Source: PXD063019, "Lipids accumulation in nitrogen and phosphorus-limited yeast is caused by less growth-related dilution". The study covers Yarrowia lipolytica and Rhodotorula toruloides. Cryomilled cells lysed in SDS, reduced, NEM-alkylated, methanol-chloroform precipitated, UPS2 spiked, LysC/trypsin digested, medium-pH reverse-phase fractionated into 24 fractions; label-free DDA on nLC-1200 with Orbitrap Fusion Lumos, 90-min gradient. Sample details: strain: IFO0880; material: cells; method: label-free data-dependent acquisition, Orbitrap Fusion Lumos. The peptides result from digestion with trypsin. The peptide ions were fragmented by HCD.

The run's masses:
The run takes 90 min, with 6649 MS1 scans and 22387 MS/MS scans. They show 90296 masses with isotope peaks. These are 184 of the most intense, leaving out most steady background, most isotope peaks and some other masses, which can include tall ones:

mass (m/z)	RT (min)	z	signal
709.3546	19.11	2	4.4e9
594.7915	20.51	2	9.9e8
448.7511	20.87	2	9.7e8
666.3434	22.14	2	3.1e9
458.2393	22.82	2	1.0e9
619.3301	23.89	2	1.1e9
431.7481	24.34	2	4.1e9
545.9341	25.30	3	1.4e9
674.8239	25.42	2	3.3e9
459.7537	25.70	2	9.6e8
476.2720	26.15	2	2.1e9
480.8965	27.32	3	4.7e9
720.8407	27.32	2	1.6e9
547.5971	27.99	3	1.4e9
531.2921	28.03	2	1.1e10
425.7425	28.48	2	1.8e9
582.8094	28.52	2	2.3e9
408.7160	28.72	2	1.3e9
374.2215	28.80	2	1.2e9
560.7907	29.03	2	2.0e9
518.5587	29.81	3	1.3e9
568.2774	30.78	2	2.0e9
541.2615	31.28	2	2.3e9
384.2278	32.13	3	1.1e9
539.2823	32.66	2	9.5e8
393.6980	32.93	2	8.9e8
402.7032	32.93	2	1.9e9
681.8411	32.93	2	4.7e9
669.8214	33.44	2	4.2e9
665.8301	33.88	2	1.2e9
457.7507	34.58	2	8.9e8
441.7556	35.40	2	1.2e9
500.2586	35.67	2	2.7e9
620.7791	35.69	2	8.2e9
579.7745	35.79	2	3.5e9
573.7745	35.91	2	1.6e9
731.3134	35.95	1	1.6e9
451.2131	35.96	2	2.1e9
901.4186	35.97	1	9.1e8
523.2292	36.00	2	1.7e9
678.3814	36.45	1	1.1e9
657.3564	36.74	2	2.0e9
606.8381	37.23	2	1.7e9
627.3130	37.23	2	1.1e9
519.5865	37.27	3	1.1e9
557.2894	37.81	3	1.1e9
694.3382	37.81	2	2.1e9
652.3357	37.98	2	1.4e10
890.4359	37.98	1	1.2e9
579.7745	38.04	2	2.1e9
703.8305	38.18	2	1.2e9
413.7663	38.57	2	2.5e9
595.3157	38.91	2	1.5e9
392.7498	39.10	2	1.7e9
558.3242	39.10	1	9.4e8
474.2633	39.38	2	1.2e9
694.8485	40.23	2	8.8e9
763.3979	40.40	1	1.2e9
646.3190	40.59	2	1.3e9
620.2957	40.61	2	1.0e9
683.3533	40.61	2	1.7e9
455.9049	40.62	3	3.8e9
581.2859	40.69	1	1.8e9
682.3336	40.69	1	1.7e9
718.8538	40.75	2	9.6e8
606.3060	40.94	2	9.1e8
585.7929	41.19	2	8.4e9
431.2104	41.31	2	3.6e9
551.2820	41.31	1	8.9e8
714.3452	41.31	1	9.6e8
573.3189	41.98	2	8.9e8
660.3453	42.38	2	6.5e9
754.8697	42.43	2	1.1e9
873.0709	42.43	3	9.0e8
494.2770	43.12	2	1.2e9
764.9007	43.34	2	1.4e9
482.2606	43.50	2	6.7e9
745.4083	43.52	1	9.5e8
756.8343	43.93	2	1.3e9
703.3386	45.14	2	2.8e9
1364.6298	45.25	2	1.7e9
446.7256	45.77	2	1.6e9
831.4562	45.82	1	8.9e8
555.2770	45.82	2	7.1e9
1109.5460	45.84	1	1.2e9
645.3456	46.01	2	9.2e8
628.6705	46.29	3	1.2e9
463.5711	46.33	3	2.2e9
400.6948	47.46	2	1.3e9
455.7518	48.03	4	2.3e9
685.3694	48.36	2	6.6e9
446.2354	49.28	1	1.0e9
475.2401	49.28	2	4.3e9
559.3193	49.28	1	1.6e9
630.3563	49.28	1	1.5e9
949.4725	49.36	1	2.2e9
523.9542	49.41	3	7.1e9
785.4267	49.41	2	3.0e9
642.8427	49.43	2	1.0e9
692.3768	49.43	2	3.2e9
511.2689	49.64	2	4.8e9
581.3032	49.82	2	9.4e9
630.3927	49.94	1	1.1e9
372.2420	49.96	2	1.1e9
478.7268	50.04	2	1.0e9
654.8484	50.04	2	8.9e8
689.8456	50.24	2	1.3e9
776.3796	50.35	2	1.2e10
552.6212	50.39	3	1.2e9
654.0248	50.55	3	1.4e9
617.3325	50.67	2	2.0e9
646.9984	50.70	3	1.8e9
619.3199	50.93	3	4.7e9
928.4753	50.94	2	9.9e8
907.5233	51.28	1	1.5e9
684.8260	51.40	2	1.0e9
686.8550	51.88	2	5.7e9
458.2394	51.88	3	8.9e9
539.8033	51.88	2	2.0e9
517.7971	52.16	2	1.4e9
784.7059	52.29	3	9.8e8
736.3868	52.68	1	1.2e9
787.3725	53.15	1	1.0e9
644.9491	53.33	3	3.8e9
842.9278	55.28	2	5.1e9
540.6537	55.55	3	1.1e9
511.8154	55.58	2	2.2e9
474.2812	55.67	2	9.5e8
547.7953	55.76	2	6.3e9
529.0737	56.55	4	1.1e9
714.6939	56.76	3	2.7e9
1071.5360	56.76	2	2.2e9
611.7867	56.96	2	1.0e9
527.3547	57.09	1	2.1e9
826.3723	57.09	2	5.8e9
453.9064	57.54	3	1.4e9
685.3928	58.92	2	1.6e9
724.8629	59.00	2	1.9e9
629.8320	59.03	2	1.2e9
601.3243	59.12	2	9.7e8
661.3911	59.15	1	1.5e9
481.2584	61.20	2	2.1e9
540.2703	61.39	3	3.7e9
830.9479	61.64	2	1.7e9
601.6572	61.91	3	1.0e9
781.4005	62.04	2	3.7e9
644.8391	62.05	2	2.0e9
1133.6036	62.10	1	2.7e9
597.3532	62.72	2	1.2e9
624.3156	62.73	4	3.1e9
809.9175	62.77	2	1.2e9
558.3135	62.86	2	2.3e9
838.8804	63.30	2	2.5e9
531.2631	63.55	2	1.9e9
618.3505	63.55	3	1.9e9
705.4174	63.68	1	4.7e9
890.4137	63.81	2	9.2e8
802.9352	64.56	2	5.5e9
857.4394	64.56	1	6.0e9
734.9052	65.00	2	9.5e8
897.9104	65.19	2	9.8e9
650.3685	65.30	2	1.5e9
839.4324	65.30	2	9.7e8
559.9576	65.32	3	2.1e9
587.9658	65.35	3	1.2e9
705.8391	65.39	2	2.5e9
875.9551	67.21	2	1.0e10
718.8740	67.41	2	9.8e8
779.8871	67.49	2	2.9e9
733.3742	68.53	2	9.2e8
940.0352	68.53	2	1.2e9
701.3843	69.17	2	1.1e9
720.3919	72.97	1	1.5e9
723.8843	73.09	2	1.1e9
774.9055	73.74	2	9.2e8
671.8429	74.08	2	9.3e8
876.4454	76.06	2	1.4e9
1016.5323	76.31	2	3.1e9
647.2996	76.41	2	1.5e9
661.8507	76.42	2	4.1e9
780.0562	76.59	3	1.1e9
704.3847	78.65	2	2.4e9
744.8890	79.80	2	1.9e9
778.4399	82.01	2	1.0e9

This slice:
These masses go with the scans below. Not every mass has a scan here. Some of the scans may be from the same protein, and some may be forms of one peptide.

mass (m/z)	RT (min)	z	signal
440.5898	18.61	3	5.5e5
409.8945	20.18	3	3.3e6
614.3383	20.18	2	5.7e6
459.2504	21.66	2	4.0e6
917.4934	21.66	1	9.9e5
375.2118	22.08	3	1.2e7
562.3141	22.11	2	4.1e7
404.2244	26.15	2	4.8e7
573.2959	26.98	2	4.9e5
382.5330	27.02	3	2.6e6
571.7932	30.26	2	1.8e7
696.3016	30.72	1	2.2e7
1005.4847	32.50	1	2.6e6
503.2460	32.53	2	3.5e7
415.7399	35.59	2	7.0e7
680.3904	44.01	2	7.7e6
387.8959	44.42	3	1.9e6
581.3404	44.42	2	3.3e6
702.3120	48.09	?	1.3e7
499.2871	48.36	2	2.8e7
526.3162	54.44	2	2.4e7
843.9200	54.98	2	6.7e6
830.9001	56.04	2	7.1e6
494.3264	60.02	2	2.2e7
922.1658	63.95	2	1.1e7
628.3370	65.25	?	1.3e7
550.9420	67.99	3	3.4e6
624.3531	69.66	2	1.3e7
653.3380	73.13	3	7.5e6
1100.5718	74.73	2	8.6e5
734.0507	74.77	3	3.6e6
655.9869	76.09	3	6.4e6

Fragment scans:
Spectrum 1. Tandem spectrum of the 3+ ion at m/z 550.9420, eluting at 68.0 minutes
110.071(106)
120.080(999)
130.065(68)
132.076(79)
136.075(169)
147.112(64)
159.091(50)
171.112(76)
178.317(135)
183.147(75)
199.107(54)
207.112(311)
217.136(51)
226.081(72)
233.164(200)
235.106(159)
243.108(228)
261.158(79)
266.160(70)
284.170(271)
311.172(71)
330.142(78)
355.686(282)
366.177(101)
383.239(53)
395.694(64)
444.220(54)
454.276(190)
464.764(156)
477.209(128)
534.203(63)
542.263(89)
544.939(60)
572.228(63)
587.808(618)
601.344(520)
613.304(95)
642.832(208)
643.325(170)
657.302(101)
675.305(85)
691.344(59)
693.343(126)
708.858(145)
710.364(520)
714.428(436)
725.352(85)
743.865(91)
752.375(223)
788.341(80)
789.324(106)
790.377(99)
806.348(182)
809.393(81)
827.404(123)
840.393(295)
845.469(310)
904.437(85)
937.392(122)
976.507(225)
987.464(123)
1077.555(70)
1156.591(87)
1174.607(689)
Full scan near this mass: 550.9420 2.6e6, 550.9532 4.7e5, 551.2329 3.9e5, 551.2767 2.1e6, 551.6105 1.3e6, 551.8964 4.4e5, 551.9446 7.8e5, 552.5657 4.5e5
Proposed sequence: FSNQPTMMLFAVHK
Chance of being right: 0.99
Fragment annotation: 110.071 Imm-H, 120.080 Imm-F, 147.112 y1, 171.112 AV internal, 199.107 PT internal, 207.112 a2, 233.164 LF-28 internal, 235.106 b2, 243.108 NQ internal, 261.158 LF internal, 266.160 y2-18, 284.170 y2, 330.142 SNQ internal, 383.239 y3, 454.276 y4, 477.209 b4, 544.939 p-18^3+, 587.808 y10^2+, 601.344 y5, 642.832 y11-18^2+, 643.325 y11-17^2+, 657.302 b6-18, 675.305 b6, 708.858 y12^2+, 714.428 y6, 752.375 y13^2+, 788.341 b7-18, 789.324 b7-17, 806.348 b7, 845.469 y7, 937.392 b8, 976.507 y8, 1077.555 y9, 1156.591 y10-18, 1174.607 y10

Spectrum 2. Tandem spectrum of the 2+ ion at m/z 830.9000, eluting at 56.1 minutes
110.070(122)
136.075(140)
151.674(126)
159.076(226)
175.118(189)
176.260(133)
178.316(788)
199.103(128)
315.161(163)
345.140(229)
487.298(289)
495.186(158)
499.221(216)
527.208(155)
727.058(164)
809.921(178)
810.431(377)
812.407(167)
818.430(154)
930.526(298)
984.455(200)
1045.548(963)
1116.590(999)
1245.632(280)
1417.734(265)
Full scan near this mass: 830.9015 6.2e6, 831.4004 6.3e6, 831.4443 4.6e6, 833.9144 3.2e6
Proposed sequence: SAADAEAN[Deamidated]GWTVAQIR
Chance of being right: 0.98
Fragment annotation: 159.076 b2, 175.118 y1, 345.140 b4, 487.298 y4, 527.208 b6-18, 930.526 y8, 1045.548 y9, 1116.590 y10, 1245.632 y11

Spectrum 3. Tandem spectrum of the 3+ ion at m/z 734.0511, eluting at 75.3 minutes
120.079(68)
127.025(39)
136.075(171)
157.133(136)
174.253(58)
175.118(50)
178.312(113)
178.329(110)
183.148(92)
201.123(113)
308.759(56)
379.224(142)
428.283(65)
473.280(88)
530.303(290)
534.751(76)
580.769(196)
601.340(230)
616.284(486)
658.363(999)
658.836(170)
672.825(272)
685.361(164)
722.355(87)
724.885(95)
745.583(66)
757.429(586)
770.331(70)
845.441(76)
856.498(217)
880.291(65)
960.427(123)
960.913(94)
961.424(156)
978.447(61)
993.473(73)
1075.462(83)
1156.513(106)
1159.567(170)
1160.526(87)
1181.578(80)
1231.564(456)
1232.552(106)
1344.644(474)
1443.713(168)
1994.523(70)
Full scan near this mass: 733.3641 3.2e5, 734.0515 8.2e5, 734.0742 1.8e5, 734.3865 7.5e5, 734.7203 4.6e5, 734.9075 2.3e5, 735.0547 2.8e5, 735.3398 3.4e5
Proposed sequence: YPLIEHEYDAIVVGAGGAGLR
Chance of being right: 0.90
Fragment annotation: 136.075 Imm-Y, 175.118 y1, 473.280 y5, 530.303 y6, 580.769 b9^2+, 601.340 y7, 616.284 b10^2+, 658.363 y8, 672.825 b11^2+, 722.355 b12^2+, 757.429 y9, 856.498 y10, 1160.526 b9, 1231.564 b10, 1344.644 b11, 1443.713 b12

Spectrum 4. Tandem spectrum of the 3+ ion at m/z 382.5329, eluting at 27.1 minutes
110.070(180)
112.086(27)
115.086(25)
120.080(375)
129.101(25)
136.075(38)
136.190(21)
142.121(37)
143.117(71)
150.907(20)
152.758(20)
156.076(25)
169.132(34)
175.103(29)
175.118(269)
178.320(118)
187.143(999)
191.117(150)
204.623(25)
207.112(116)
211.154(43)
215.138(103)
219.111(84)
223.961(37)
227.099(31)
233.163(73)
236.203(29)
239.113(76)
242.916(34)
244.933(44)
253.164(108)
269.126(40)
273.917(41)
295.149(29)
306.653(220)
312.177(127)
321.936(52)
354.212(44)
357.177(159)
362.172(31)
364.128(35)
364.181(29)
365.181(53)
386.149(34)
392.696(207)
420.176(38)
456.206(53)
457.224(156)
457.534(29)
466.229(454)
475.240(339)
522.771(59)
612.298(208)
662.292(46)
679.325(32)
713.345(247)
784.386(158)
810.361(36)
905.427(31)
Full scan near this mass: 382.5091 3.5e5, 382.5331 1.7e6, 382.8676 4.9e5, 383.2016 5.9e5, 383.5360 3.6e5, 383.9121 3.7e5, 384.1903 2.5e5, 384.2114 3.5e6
Proposed sequence: TLFATHYHR
Chance of being right: 0.99
Fragment annotation: 110.070 Imm-H, 112.086 Imm-R-17, 120.080 Imm-F, 136.075 Imm-Y, 175.118 y1, 187.143 a2, 191.117 FA-28 internal, 215.138 b2, 219.111 FA internal, 239.113 TH internal, 295.149 y2-17, 306.653 y4^2+, 312.177 y2, 357.177 y5^2+, 392.696 y6^2+, 457.224 y7-18^2+, 466.229 y7^2+, 475.240 y3, 522.771 y8^2+, 612.298 y4, 713.345 y5, 784.386 y6

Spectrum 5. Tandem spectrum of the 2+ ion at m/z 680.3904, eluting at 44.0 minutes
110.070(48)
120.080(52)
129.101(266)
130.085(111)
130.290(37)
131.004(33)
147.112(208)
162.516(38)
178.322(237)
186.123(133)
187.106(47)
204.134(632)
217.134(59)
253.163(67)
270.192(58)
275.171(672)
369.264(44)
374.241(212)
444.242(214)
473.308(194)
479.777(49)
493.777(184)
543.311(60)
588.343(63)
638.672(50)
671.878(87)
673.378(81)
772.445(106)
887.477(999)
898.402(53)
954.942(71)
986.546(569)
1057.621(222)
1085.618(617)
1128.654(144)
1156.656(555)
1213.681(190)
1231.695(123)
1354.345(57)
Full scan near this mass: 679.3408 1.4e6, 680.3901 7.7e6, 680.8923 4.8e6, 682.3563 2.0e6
Proposed sequence: IRQQFVDVVAGK
Chance of being right: 0.99
Fragment annotation: 120.080 Imm-F, 129.101 y1-18, 130.085 y1-17, 147.112 y1, 186.123 y2-18, 187.106 y2-17, 204.134 y2, 253.163 b2-17, 270.192 b2, 275.171 y3, 374.241 y4, 444.242 b7^2+, 473.308 y5, 493.777 b8^2+, 543.311 b9^2+, 588.343 y6, 671.878 p-17^2+, 673.378 b5, 772.445 b6, 887.477 b7, 986.546 b8, 1057.621 a9, 1085.618 b9, 1128.654 a10, 1156.656 b10, 1213.681 b11

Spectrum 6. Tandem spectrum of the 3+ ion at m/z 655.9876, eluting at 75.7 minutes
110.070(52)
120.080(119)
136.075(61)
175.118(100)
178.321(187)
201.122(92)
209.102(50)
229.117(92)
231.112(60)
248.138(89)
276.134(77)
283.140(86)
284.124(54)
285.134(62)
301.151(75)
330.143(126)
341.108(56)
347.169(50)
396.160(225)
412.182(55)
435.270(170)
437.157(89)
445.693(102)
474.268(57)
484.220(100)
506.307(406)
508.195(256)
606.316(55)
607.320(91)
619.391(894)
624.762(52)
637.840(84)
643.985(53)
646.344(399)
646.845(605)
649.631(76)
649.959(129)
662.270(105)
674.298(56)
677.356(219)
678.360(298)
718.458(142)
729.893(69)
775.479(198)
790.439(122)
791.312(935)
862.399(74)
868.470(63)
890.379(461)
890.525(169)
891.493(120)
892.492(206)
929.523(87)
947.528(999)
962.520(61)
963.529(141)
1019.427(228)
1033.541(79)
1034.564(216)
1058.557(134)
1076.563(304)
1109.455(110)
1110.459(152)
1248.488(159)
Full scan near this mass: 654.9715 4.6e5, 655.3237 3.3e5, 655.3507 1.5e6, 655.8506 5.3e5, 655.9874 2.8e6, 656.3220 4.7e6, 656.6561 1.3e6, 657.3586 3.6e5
Proposed sequence: AHC[Nethylmaleimide]APGEVEGN[Deamidated]GVLAFIR
Chance of being right: 0.98
Fragment annotation: 110.070 Imm-H, 120.080 Imm-F, 175.118 y1, 201.122 EV-28 internal, 209.102 b2, 229.117 EV internal, 284.124 PGE internal, 396.160 b7^2+, 435.270 y3, 437.157 b3, 445.693 b8^2+, 474.268 y9^2+, 506.307 y4, 508.195 b4, 619.391 y5, 662.270 b6, 718.458 y6, 775.479 y7, 791.312 b7, 890.379 b8, 947.528 y9, 1019.427 b9, 1058.557 y10-18, 1076.563 y10, 1248.488 b12

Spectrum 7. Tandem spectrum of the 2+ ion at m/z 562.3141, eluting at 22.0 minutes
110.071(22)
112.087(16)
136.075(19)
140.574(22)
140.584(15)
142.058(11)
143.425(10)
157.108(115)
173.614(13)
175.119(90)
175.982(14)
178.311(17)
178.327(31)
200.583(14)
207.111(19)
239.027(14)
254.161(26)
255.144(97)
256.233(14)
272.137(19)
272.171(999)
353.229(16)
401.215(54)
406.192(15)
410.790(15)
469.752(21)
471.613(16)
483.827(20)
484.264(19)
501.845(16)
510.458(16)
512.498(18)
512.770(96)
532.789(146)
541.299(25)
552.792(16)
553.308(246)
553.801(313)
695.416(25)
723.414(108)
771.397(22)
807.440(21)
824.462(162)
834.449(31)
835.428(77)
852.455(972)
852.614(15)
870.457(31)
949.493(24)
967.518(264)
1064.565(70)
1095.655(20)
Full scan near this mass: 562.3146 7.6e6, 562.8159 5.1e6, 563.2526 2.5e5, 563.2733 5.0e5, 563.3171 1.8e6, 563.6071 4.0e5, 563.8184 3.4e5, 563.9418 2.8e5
Proposed sequence: RPVLQEEPR
Chance of being right: 0.99
Fragment annotation: 112.087 Imm-R-17, 157.108 y1-18, 175.119 y1, 254.161 b2, 255.144 y2-17, 272.171 y2, 353.229 b3, 401.215 y3, 484.264 y8^2+, 553.308 p-18^2+, 553.801 p-17^2+, 695.416 a6, 723.414 b6, 771.397 y6, 824.462 a7, 834.449 b7-18, 835.428 b7-17, 852.455 b7, 967.518 y8

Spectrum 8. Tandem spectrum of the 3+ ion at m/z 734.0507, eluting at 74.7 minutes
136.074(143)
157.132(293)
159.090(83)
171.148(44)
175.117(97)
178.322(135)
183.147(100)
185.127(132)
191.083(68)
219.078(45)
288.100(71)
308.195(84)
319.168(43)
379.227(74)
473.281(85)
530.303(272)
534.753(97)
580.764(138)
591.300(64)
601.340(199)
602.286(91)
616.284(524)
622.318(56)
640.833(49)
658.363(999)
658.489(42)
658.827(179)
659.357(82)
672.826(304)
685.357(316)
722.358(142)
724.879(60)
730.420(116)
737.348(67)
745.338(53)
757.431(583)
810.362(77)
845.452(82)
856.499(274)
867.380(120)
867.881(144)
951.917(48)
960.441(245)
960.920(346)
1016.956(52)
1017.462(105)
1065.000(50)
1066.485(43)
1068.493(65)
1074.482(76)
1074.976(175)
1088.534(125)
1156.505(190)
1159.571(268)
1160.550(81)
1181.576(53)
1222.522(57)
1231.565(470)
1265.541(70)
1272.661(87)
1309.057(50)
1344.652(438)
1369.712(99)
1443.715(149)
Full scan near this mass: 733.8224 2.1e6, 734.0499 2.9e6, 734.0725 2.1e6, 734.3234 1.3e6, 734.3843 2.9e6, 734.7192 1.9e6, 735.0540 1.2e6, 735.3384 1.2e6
Same precursor as scan 3. Recurring here: scan 3's b12^2+, y1, y5, y6, y7, y8, y9 and y10.
Proposed sequence: YPLIEHEYDAIVVGAGGAGLR
Chance of being right: 0.90
Fragment annotation: 136.074 Imm-Y, 157.132 AI-28 internal, 175.117 y1, 185.127 AI internal, 473.281 y5, 530.303 y6, 580.764 b9^2+, 601.340 y7, 616.284 b10^2+, 658.363 y8, 672.826 b11^2+, 722.358 b12^2+, 757.431 y9, 856.499 y10, 1231.565 b10, 1344.652 b11, 1443.715 b12

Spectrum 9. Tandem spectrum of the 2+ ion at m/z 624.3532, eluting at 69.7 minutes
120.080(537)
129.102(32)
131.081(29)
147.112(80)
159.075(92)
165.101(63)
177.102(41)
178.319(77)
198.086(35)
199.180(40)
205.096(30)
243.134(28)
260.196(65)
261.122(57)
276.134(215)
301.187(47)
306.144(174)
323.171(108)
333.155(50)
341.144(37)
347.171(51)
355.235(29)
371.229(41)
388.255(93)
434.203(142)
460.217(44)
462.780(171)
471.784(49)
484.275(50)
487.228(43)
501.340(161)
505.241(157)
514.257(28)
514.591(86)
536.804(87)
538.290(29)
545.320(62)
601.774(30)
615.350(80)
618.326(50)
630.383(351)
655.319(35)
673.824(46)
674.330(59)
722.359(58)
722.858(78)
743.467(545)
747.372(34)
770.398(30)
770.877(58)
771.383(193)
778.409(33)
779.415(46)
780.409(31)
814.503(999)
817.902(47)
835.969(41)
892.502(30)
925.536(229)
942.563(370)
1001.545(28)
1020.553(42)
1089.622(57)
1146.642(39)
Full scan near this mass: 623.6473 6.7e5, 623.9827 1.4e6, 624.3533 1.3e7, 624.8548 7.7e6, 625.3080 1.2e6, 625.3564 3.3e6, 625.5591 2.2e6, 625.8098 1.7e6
Proposed sequence: TGFQAIELQLK
Chance of being right: 0.99
Fragment annotation: 120.080 Imm-F, 129.102 y1-18, 131.081 a2, 147.112 y1, 159.075 b2, 177.102 GF-28 internal, 205.096 GF internal, 243.134 IE internal, 260.196 y2, 276.134 FQ internal, 306.144 b3, 333.155 GFQ internal, 347.171 FQA internal, 355.235 LQL internal, 371.229 y3-17, 388.255 y3, 434.203 b4, 462.780 y8-18^2+, 471.784 y8^2+, 484.275 IELQ internal, 487.228 b5-18, 501.340 y4, 505.241 b5, 536.804 y9-17^2+, 545.320 y9^2+, 615.350 p-18^2+, 618.326 b6, 630.383 y5, 743.467 y6, 747.372 b7, 814.503 y7, 925.536 y8-17, 942.563 y8, 1089.622 y9, 1146.642 y10

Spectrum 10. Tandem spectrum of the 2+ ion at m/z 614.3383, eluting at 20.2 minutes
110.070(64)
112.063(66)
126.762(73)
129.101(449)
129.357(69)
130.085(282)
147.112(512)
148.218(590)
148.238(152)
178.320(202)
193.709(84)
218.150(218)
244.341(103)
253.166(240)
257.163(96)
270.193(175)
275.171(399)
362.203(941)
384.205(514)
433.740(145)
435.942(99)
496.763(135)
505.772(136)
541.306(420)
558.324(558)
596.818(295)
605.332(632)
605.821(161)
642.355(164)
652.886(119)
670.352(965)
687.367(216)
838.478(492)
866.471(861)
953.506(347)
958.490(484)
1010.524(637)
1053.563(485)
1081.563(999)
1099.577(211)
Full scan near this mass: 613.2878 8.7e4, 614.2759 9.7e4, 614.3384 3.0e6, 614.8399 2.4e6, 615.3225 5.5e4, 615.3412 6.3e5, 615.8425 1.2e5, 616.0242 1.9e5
Proposed sequence: LRAAEEPVSGAK
Chance of being right: 0.99
Fragment annotation: 129.101 y1-18, 130.085 y1-17, 147.112 y1, 218.150 y2, 253.166 b2-17, 270.193 b2, 275.171 y3, 362.203 y4, 384.205 b7^2+, 433.740 b8^2+, 496.763 b10-18^2+, 541.306 b5, 558.324 y6, 605.332 p-18^2+, 605.821 p-17^2+, 642.355 a6, 670.352 b6, 687.367 y7, 838.478 a8, 866.471 b8, 953.506 b9, 958.490 y10, 1010.524 b10, 1053.563 a11, 1081.563 b11

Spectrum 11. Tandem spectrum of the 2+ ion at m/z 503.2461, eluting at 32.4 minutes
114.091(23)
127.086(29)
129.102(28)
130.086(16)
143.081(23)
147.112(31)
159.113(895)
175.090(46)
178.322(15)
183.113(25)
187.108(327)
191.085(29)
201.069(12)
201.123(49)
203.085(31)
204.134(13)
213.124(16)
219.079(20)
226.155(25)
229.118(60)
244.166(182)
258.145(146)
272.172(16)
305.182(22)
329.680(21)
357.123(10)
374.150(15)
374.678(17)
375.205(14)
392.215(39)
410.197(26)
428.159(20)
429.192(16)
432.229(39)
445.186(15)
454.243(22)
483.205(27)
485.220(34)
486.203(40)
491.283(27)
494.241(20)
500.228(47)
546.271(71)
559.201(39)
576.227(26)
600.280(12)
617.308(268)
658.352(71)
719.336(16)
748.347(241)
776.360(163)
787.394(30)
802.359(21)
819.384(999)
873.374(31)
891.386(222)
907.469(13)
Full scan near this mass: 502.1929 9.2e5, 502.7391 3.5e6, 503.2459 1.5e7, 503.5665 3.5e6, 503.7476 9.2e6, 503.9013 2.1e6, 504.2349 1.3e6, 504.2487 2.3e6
Proposed sequence: IDGC[Nethylmaleimide]VSTGK as its M+1 isotope
Chance of being right: 0.90
Fragment annotation: 129.102 y1-18, 130.086 y1-17, 147.112 y1, 187.108 y2-17, 201.123 a2, 204.134 y2, 229.118 b2, 258.145 a3, 305.182 y3, 392.215 y4, 491.283 y5, 719.336 y6, 776.360 y7, 873.374 y8-18, 891.386 y8

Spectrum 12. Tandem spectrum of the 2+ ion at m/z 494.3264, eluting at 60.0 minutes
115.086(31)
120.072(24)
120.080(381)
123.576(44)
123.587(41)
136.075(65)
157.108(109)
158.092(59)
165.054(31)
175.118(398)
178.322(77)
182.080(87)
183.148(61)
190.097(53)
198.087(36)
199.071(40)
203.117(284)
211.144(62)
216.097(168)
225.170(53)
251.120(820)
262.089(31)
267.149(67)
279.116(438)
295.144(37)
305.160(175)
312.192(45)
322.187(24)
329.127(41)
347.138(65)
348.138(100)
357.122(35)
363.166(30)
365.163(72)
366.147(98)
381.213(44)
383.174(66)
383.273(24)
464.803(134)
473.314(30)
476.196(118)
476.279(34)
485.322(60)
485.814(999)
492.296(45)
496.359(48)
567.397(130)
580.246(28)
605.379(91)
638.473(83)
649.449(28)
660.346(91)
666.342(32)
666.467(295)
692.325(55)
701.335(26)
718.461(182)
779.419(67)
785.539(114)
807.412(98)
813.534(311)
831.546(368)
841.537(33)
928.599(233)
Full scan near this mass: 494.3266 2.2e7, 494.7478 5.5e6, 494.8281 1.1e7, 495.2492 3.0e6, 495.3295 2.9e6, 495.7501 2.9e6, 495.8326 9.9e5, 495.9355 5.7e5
Proposed sequence: RLIIAVFR
Chance of being right: 0.99
Fragment annotation: 120.080 Imm-F, 157.108 y1-18, 158.092 y1-17, 175.118 y1, 305.160 y2-17, 322.187 y2, 383.273 b3, 485.322 p-18^2+, 485.814 p-17^2+, 492.296 y4, 496.359 b4, 567.397 b5, 605.379 y5, 638.473 a6, 666.467 b6, 718.461 y6, 785.539 a7, 813.534 b7, 831.546 y7

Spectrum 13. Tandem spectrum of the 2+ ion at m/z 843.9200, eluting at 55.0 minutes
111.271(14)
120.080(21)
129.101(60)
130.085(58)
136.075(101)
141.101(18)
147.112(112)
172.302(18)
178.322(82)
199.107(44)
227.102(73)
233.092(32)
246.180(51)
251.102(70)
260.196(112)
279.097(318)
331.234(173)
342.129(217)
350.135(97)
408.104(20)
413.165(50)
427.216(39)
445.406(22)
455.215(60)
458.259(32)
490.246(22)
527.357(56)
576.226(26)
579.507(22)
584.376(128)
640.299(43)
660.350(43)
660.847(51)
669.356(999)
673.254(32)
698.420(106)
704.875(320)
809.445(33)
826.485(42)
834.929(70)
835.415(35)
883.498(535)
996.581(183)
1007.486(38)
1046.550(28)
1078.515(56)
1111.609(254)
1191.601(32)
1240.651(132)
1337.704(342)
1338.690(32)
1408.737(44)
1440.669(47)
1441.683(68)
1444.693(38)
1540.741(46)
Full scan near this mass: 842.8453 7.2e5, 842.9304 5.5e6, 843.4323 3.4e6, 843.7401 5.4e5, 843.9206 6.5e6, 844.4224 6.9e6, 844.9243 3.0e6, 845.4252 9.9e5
Proposed sequence: YDAPEDLGQNGPVALK
Chance of being right: 0.99
Fragment annotation: 129.101 y1-18, 130.085 y1-17, 136.075 Imm-Y, 147.112 y1, 199.107 PE-28 internal, 227.102 PE internal, 251.102 a2, 260.196 y2, 279.097 b2, 331.234 y3, 342.129 PED internal, 350.135 b3, 413.165 DAPE internal, 455.215 PEDL internal, 527.357 y5, 576.226 b5, 584.376 y6, 660.350 y13-18^2+, 660.847 y13-17^2+, 669.356 y13^2+, 673.254 b6-18, 698.420 y7, 704.875 y14^2+, 809.445 y8-17, 826.485 y8, 835.415 p-17^2+, 883.498 y9, 996.581 y10, 1111.609 y11, 1240.651 y12, 1337.704 y13, 1408.737 y14, 1540.741 b15

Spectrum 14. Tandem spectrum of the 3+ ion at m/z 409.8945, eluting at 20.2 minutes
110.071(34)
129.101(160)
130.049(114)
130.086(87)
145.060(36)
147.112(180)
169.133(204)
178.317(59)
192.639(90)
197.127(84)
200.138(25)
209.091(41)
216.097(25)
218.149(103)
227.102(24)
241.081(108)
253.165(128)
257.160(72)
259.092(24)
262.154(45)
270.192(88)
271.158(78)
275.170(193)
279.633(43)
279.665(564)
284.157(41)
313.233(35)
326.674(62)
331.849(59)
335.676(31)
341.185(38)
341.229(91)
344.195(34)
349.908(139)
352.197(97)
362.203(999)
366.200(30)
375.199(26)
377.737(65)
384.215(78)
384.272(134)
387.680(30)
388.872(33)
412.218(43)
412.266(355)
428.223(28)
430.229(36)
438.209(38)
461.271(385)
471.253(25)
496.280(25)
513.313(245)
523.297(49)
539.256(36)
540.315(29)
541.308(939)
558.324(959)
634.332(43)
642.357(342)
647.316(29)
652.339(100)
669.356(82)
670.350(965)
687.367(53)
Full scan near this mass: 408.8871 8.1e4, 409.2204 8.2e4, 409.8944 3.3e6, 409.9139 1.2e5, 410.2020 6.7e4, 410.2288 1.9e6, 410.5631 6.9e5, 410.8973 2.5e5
Same neutral mass as scan 10, in a different charge state and at about the same time. Recurring here: that scan's b5, b6, y1, y2, y3, y4, y6 and y7.
Proposed sequence: LRAAEEPVSGAK
Chance of being right: 0.99
Fragment annotation: 129.101 y1-18, 130.086 y1-17, 145.060 SG internal, 147.112 y1, 169.133 PV-28 internal, 197.127 PV internal, 200.138 y2-18, 209.091 EP-18 internal, 216.097 SGA internal, 218.149 y2, 227.102 EP internal, 241.081 EE-18 internal, 253.165 b2-17, 257.160 y3-18, 259.092 EE internal, 262.154 b5-18^2+, 270.192 b2, 271.158 b5^2+, 275.170 y3, 279.665 y6^2+, 284.157 PVS internal, 313.233 a3, 326.674 b6-18^2+, 335.676 b6^2+, 341.229 b3, 344.195 y4-18, 362.203 y4, 375.199 b7-18^2+, 384.272 a4, 412.218 PVSGA internal, 412.266 b4, 428.223 RAAE internal, 461.271 y5, 513.313 a5, 523.297 b5-18, 540.315 y6-18, 541.308 b5, 558.324 y6, 642.357 a6, 652.339 b6-18, 669.356 y7-18, 670.350 b6, 687.367 y7

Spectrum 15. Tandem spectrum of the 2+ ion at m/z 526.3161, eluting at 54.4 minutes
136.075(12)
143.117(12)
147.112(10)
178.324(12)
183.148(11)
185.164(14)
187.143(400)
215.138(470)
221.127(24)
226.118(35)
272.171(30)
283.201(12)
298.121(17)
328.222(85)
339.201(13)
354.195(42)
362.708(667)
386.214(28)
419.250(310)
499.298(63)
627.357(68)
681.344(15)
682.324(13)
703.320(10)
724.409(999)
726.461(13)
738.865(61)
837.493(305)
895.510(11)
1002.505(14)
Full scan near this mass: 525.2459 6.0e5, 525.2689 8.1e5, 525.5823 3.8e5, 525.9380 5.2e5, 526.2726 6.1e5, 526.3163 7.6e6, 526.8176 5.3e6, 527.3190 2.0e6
Proposed sequence: TILPQINPR
Chance of being right: 0.99
Fragment annotation: 187.143 a2, 215.138 b2, 226.118 PQ internal, 272.171 y2, 328.222 b3, 339.201 LPQ internal, 354.195 y6-17^2+, 362.708 y6^2+, 386.214 y3, 419.250 y7^2+, 499.298 y4, 627.357 y5, 724.409 y6, 837.493 y7

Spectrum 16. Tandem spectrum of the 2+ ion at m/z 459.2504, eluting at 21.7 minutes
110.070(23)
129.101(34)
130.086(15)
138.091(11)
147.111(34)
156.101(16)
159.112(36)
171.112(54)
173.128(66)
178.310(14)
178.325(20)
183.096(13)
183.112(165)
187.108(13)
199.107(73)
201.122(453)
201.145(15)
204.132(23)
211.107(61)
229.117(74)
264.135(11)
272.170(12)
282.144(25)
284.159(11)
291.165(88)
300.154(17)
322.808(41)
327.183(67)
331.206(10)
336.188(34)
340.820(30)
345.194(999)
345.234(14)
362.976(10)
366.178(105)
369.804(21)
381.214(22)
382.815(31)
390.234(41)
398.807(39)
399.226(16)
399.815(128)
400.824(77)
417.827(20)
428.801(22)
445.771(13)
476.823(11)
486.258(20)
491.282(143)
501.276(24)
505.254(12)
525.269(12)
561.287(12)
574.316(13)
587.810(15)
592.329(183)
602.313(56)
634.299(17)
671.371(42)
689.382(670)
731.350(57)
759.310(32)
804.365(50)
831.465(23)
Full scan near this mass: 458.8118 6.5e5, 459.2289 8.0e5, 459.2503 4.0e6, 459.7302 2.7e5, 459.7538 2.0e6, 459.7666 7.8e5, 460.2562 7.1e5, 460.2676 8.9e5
Proposed sequence: EVPTTVSGK
Chance of being right: 0.99
Fragment annotation: 129.101 y1-18, 130.086 y1-17, 147.111 y1, 171.112 PT-28 internal, 187.108 y2-17, 199.107 PT internal, 201.122 a2, 204.132 y2, 211.107 b2-18, 229.117 b2, 282.144 PTT-18 internal, 291.165 y3, 300.154 PTT internal, 336.188 y7-18^2+, 345.194 y7^2+, 390.234 y4, 399.226 VPTT internal, 486.258 PTTVS internal, 491.282 y5, 574.316 y6-18, 592.329 y6, 671.371 y7-18, 689.382 y7

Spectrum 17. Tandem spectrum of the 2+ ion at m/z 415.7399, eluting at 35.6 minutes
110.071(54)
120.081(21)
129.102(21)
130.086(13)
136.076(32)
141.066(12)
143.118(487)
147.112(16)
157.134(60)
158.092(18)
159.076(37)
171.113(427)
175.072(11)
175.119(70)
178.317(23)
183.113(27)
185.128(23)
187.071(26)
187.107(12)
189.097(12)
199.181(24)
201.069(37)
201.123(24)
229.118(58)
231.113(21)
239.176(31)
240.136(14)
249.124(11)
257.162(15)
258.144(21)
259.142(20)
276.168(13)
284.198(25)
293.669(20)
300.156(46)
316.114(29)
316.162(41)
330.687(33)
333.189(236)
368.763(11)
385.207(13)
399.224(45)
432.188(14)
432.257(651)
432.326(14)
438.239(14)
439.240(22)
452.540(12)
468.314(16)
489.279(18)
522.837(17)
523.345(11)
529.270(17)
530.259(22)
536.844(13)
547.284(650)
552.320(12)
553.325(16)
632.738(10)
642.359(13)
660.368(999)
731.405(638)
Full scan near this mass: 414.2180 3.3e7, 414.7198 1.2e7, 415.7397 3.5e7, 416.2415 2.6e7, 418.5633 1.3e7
Proposed sequence: VALDVGTR
Chance of being right: 0.99
Fragment annotation: 141.066 GT-18 internal, 143.118 a2, 157.134 AL-28 internal, 158.092 y1-17, 159.076 GT internal, 171.113 b2, 175.119 y1, 185.128 AL internal, 201.123 LD-28 internal, 229.118 LD internal, 240.136 VGT-18 internal, 258.144 VGT internal, 259.142 y2-17, 276.168 y2, 284.198 b3, 300.156 ALD internal, 316.162 y3-17, 330.687 y6^2+, 333.189 y3, 385.207 LDVG internal, 399.224 b4, 432.257 y4, 529.270 y5-18, 530.259 y5-17, 547.284 y5, 642.359 y6-18, 660.368 y6, 731.405 y7

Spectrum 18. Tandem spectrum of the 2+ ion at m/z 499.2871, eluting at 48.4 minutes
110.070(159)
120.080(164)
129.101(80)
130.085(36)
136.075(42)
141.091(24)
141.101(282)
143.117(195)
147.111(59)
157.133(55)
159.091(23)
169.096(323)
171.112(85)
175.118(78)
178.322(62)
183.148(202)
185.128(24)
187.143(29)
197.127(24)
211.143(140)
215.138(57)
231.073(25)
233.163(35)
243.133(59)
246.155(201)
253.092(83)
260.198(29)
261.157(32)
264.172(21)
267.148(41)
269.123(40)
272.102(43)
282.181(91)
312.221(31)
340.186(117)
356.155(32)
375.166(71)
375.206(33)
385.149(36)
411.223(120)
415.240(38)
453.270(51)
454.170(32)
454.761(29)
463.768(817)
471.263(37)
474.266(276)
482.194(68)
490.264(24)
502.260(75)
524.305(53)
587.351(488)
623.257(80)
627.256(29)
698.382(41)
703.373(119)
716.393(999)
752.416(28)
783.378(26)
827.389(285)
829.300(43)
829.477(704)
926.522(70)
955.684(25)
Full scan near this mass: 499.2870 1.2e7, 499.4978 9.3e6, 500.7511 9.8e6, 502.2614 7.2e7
Proposed sequence: APIELVEAR
Chance of being right: 0.99
Fragment annotation: 141.101 a2, 169.096 b2, 175.118 y1, 183.148 PI-28 internal, 211.143 PI internal, 215.138 IE-28 internal, 243.133 IE internal, 246.155 y2, 264.172 b3-18, 282.181 b3, 340.186 PIE internal, 411.223 b4, 415.240 y7^2+, 453.270 PIEL internal, 454.761 y8-18^2+, 463.768 y8^2+, 474.266 y4, 524.305 b5, 587.351 y5, 698.382 y6-18, 716.393 y6, 752.416 b7, 829.477 y7, 926.522 y8

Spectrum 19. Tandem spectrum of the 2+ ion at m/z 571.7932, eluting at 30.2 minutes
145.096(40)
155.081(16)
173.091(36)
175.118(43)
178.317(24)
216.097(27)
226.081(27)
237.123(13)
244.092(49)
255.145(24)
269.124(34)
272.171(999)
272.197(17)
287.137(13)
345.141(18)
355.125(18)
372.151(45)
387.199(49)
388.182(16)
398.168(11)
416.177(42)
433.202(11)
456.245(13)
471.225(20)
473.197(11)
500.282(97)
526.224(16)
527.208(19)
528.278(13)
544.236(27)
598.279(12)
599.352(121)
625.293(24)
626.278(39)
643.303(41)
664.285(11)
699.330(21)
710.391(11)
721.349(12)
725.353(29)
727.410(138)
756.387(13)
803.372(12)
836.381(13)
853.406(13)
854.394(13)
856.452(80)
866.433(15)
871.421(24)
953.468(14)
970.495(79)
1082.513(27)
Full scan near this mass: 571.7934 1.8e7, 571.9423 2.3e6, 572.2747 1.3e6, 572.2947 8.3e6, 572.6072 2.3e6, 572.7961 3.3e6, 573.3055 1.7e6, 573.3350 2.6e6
Proposed sequence: ATNEQVLDPR
Chance of being right: 0.99
Fragment annotation: 145.096 a2, 155.081 b2-18, 173.091 b2, 175.118 y1, 216.097 TN internal, 226.081 NE-18 internal, 244.092 NE internal, 255.145 y2-17, 269.124 b3-18, 272.171 y2, 287.137 b3, 345.141 TNE internal, 372.151 NEQ internal, 387.199 y3, 388.182 a4, 398.168 b4-18, 416.177 b4, 456.245 QVLD internal, 473.197 TNEQ internal, 500.282 y4, 526.224 b5-18, 527.208 b5-17, 544.236 b5, 599.352 y5, 625.293 b6-18, 626.278 b6-17, 643.303 b6, 727.410 y6, 756.387 b7, 853.406 b8-18, 854.394 b8-17, 856.452 y7, 871.421 b8, 953.468 y8-17, 970.495 y8

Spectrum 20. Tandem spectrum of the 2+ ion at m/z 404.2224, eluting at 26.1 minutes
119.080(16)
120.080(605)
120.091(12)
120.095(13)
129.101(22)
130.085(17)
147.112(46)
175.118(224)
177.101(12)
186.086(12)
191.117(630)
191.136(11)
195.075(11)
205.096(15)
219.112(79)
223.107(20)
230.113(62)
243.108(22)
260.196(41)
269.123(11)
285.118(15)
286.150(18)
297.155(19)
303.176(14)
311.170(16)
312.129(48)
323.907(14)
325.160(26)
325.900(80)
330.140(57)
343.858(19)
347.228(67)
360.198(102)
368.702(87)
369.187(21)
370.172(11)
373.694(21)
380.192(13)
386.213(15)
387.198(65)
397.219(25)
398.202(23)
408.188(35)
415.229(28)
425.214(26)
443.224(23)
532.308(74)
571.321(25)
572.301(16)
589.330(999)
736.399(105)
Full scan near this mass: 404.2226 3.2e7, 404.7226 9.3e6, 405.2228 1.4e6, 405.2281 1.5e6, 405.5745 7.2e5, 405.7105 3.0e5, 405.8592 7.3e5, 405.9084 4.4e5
Proposed sequence: AFGGQSLK
Chance of being right: 0.90
Fragment annotation: 120.080 Imm-F, 129.101 y1-18, 130.085 y1-17, 147.112 y1, 177.101 FG-28 internal, 186.086 GQ internal, 191.117 a2, 205.096 FG internal, 219.112 b2, 243.108 GGQ internal, 260.196 y2, 330.140 GGQS internal, 347.228 y3, 368.702 y7^2+, 532.308 y5, 571.321 y6-18, 572.301 y6-17, 589.330 y6, 736.399 y7

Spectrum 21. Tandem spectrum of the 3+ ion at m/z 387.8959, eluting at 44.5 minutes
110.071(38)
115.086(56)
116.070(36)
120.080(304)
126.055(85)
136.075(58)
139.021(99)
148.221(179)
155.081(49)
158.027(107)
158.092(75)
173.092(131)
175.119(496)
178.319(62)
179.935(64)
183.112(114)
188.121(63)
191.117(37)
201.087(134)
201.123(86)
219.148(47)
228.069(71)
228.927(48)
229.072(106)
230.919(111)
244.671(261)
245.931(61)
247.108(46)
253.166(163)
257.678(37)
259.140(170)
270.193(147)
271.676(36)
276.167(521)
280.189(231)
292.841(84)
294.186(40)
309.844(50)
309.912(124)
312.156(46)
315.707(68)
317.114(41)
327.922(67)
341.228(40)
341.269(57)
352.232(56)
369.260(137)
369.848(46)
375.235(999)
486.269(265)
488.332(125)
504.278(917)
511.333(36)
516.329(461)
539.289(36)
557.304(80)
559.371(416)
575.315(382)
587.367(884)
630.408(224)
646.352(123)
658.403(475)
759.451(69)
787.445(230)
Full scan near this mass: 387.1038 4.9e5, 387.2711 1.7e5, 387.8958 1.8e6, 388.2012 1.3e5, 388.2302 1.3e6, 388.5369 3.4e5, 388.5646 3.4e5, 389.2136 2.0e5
Proposed sequence: LRVFAAEVTR
Chance of being right: 0.99
Fragment annotation: 120.080 Imm-F, 158.092 y1-17, 173.092 AE-28 internal, 175.119 y1, 183.112 VT-18 internal, 188.121 y3^2+, 201.087 AE internal, 201.123 VT internal, 253.166 b2-17, 259.140 y2-17, 270.193 b2, 276.167 y2, 294.186 b5^2+, 341.269 a3, 352.232 b3-17, 369.260 b3, 375.235 y3, 486.269 y4-18, 488.332 a4, 504.278 y4, 516.329 b4, 557.304 y5-18, 559.371 a5, 575.315 y5, 587.367 b5, 630.408 a6, 646.352 y6, 658.403 b6, 759.451 a7, 787.445 b7

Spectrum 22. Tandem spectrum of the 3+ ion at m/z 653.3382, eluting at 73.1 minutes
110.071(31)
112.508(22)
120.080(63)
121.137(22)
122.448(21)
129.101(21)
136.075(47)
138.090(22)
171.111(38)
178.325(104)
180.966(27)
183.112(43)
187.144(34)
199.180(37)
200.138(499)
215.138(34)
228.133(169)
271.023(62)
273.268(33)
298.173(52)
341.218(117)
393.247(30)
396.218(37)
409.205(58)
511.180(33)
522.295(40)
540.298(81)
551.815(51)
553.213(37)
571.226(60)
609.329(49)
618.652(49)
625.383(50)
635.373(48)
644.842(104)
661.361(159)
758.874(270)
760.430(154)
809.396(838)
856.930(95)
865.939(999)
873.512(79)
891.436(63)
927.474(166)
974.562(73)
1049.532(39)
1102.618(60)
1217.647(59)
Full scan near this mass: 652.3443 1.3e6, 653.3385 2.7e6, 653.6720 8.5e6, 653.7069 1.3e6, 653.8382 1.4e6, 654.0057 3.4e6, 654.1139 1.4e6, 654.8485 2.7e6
Proposed sequence: NLLTC[Nethylmaleimide]ADQTIVSAEARK
Chance of being right: 0.99
Fragment annotation: 129.101 y1-18, 187.144 LT-28 internal, 200.138 a2, 215.138 LT internal, 228.133 b2, 341.218 b3, 551.815 y10^2+, 609.329 y11^2+, 644.842 y12^2+, 661.361 y6, 758.874 y13^2+, 760.430 y7, 809.396 y14^2+, 856.930 y15-18^2+, 865.939 y15^2+, 873.512 y8, 974.562 y9, 1102.618 y10, 1217.647 y11

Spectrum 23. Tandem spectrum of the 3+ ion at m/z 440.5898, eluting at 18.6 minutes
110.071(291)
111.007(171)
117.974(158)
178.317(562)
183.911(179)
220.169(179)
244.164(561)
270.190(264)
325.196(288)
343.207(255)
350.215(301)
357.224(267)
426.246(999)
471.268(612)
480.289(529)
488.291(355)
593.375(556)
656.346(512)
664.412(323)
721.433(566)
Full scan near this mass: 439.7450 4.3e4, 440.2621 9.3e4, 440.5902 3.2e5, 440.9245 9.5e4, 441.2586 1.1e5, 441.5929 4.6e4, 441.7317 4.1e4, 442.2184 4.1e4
Proposed sequence: no reliable match

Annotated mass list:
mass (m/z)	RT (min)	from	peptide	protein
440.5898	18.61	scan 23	unknown	-
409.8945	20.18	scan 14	LRAAEEPVSGAK	histidine kinase (A0A0K3CNB3)
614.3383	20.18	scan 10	LRAAEEPVSGAK	histidine kinase (A0A0K3CNB3)
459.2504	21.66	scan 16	EVPTTVSGK	a variant or close relative of Succinate dehydrogenase [ubiquinone] flavoprotein subunit, mitochondrial (A0A2T0A2W7)
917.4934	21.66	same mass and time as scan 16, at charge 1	EVPTTVSGK	a variant or close relative of Succinate dehydrogenase [ubiquinone] flavoprotein subunit, mitochondrial (A0A2T0A2W7)
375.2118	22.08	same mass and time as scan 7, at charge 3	RPVLQEEPR	Uncharacterized protein (A0A0K3CUW2)
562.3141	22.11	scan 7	RPVLQEEPR	Uncharacterized protein (A0A0K3CUW2)
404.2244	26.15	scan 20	AFGGQSLK	Succinate dehydrogenase [ubiquinone] flavoprotein subunit, mitochondrial (A0A2T0A2W7)
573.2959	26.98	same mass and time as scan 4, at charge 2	TLFATHYHR	MutS domain V-domain containing protein (A0A2T0A858)
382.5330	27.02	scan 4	TLFATHYHR	MutS domain V-domain containing protein (A0A2T0A858)
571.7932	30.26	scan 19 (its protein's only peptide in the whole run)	ATNEQVLDPR	Serine/threonine-protein kinase RIO1 (A0A0K3CM95) (rests on one peptide)
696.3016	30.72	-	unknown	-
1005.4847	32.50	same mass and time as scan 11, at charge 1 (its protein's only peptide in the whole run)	IDGC[Nethylmaleimide]VSTGK as its M+1 isotope	Serine/threonine-protein kinase RIO1 (A0A0K3CM95) (rests on one peptide)
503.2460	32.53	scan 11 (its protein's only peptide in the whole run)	IDGC[Nethylmaleimide]VSTGK as its M+1 isotope	Serine/threonine-protein kinase RIO1 (A0A0K3CM95) (rests on one peptide)
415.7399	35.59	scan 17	VALDVGTR	histidine kinase (A0A0K3CNB3)
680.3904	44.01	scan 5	IRQQFVDVVAGK	Selenoprotein O (A0A0K3C7L9)
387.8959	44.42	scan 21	LRVFAAEVTR	histidine kinase (A0A0K3CNB3)
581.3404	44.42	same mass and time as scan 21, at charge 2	LRVFAAEVTR	histidine kinase (A0A0K3CNB3)
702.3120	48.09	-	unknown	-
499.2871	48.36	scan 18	APIELVEAR	Tyrosine--tRNA ligase (A0A0K3CHC7)
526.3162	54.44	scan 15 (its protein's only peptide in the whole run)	TILPQINPR	Cleavage and polyadenylation specificity factor subunit 2 (A0A511KIM6) (rests on one peptide)
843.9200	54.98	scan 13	YDAPEDLGQNGPVALK	Selenoprotein O (A0A0K3C7L9)
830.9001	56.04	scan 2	SAADAEAN[Deamidated]GWTVAQIR	MutS domain V-domain containing protein (A0A2T0A858)
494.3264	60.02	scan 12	RLIIAVFR	Tyrosine--tRNA ligase (A0A0K3CHC7)
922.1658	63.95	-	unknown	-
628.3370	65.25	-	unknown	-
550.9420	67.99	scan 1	FSNQPTMMLFAVHK	Selenoprotein O (A0A0K3C7L9)
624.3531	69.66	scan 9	TGFQAIELQLK	Selenoprotein O (A0A0K3C7L9)
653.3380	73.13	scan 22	NLLTC[Nethylmaleimide]ADQTIVSAEARK	Succinate dehydrogenase [ubiquinone] flavoprotein subunit, mitochondrial (A0A2T0A2W7)
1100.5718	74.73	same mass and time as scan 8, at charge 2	YPLIEHEYDAIVVGAGGAGLR	Succinate dehydrogenase [ubiquinone] flavoprotein subunit, mitochondrial (A0A2T0A2W7)
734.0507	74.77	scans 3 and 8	YPLIEHEYDAIVVGAGGAGLR	Succinate dehydrogenase [ubiquinone] flavoprotein subunit, mitochondrial (A0A2T0A2W7)
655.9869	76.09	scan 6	AHC[Nethylmaleimide]APGEVEGN[Deamidated]GVLAFIR	Tyrosine--tRNA ligase (A0A0K3CHC7)

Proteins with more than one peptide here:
- Scans 1, 5, 9 and 13: 4 peptides of Selenoprotein O (FGENESH: predicted gene_1.331, A0A0K3C7L9). These scans cover residues 41-56, 187-198, 258-268 and 452-465 of its 722 residues.
- Scans 2 and 4: 2 peptides of MutS domain V-domain containing protein (AAT19DRAFT_14548, A0A2T0A858). These scans cover residues 535-550 and 935-943 of its 1025 residues.
- Scans 3, 8, 16, 20 and 22: 4 peptides of Succinate dehydrogenase [ubiquinone] flavoprotein subunit, mitochondrial (AAT19DRAFT_16281, A0A2T0A2W7) or of its close relatives.
- Scans 6, 12 and 18: 3 peptides of Tyrosine--tRNA ligase (FGENESH: predicted gene_9.331, A0A0K3CHC7). These scans cover residues 99-107, 113-120 and 262-279 of its 433 residues.
- Scans 10, 14, 17 and 21: 3 peptides of histidine kinase (FGENESH: predicted gene_12.203, A0A0K3CNB3). These scans cover residues 164-175, 317-324 and 399-408 of its 1301 residues.
- Scans 11 and 19: 2 peptides of Serine/threonine-protein kinase RIO1 (FGENESH: predicted gene_11.179, A0A0K3CM95). These scans cover residues 360-369 and 386-394 of its 787 residues.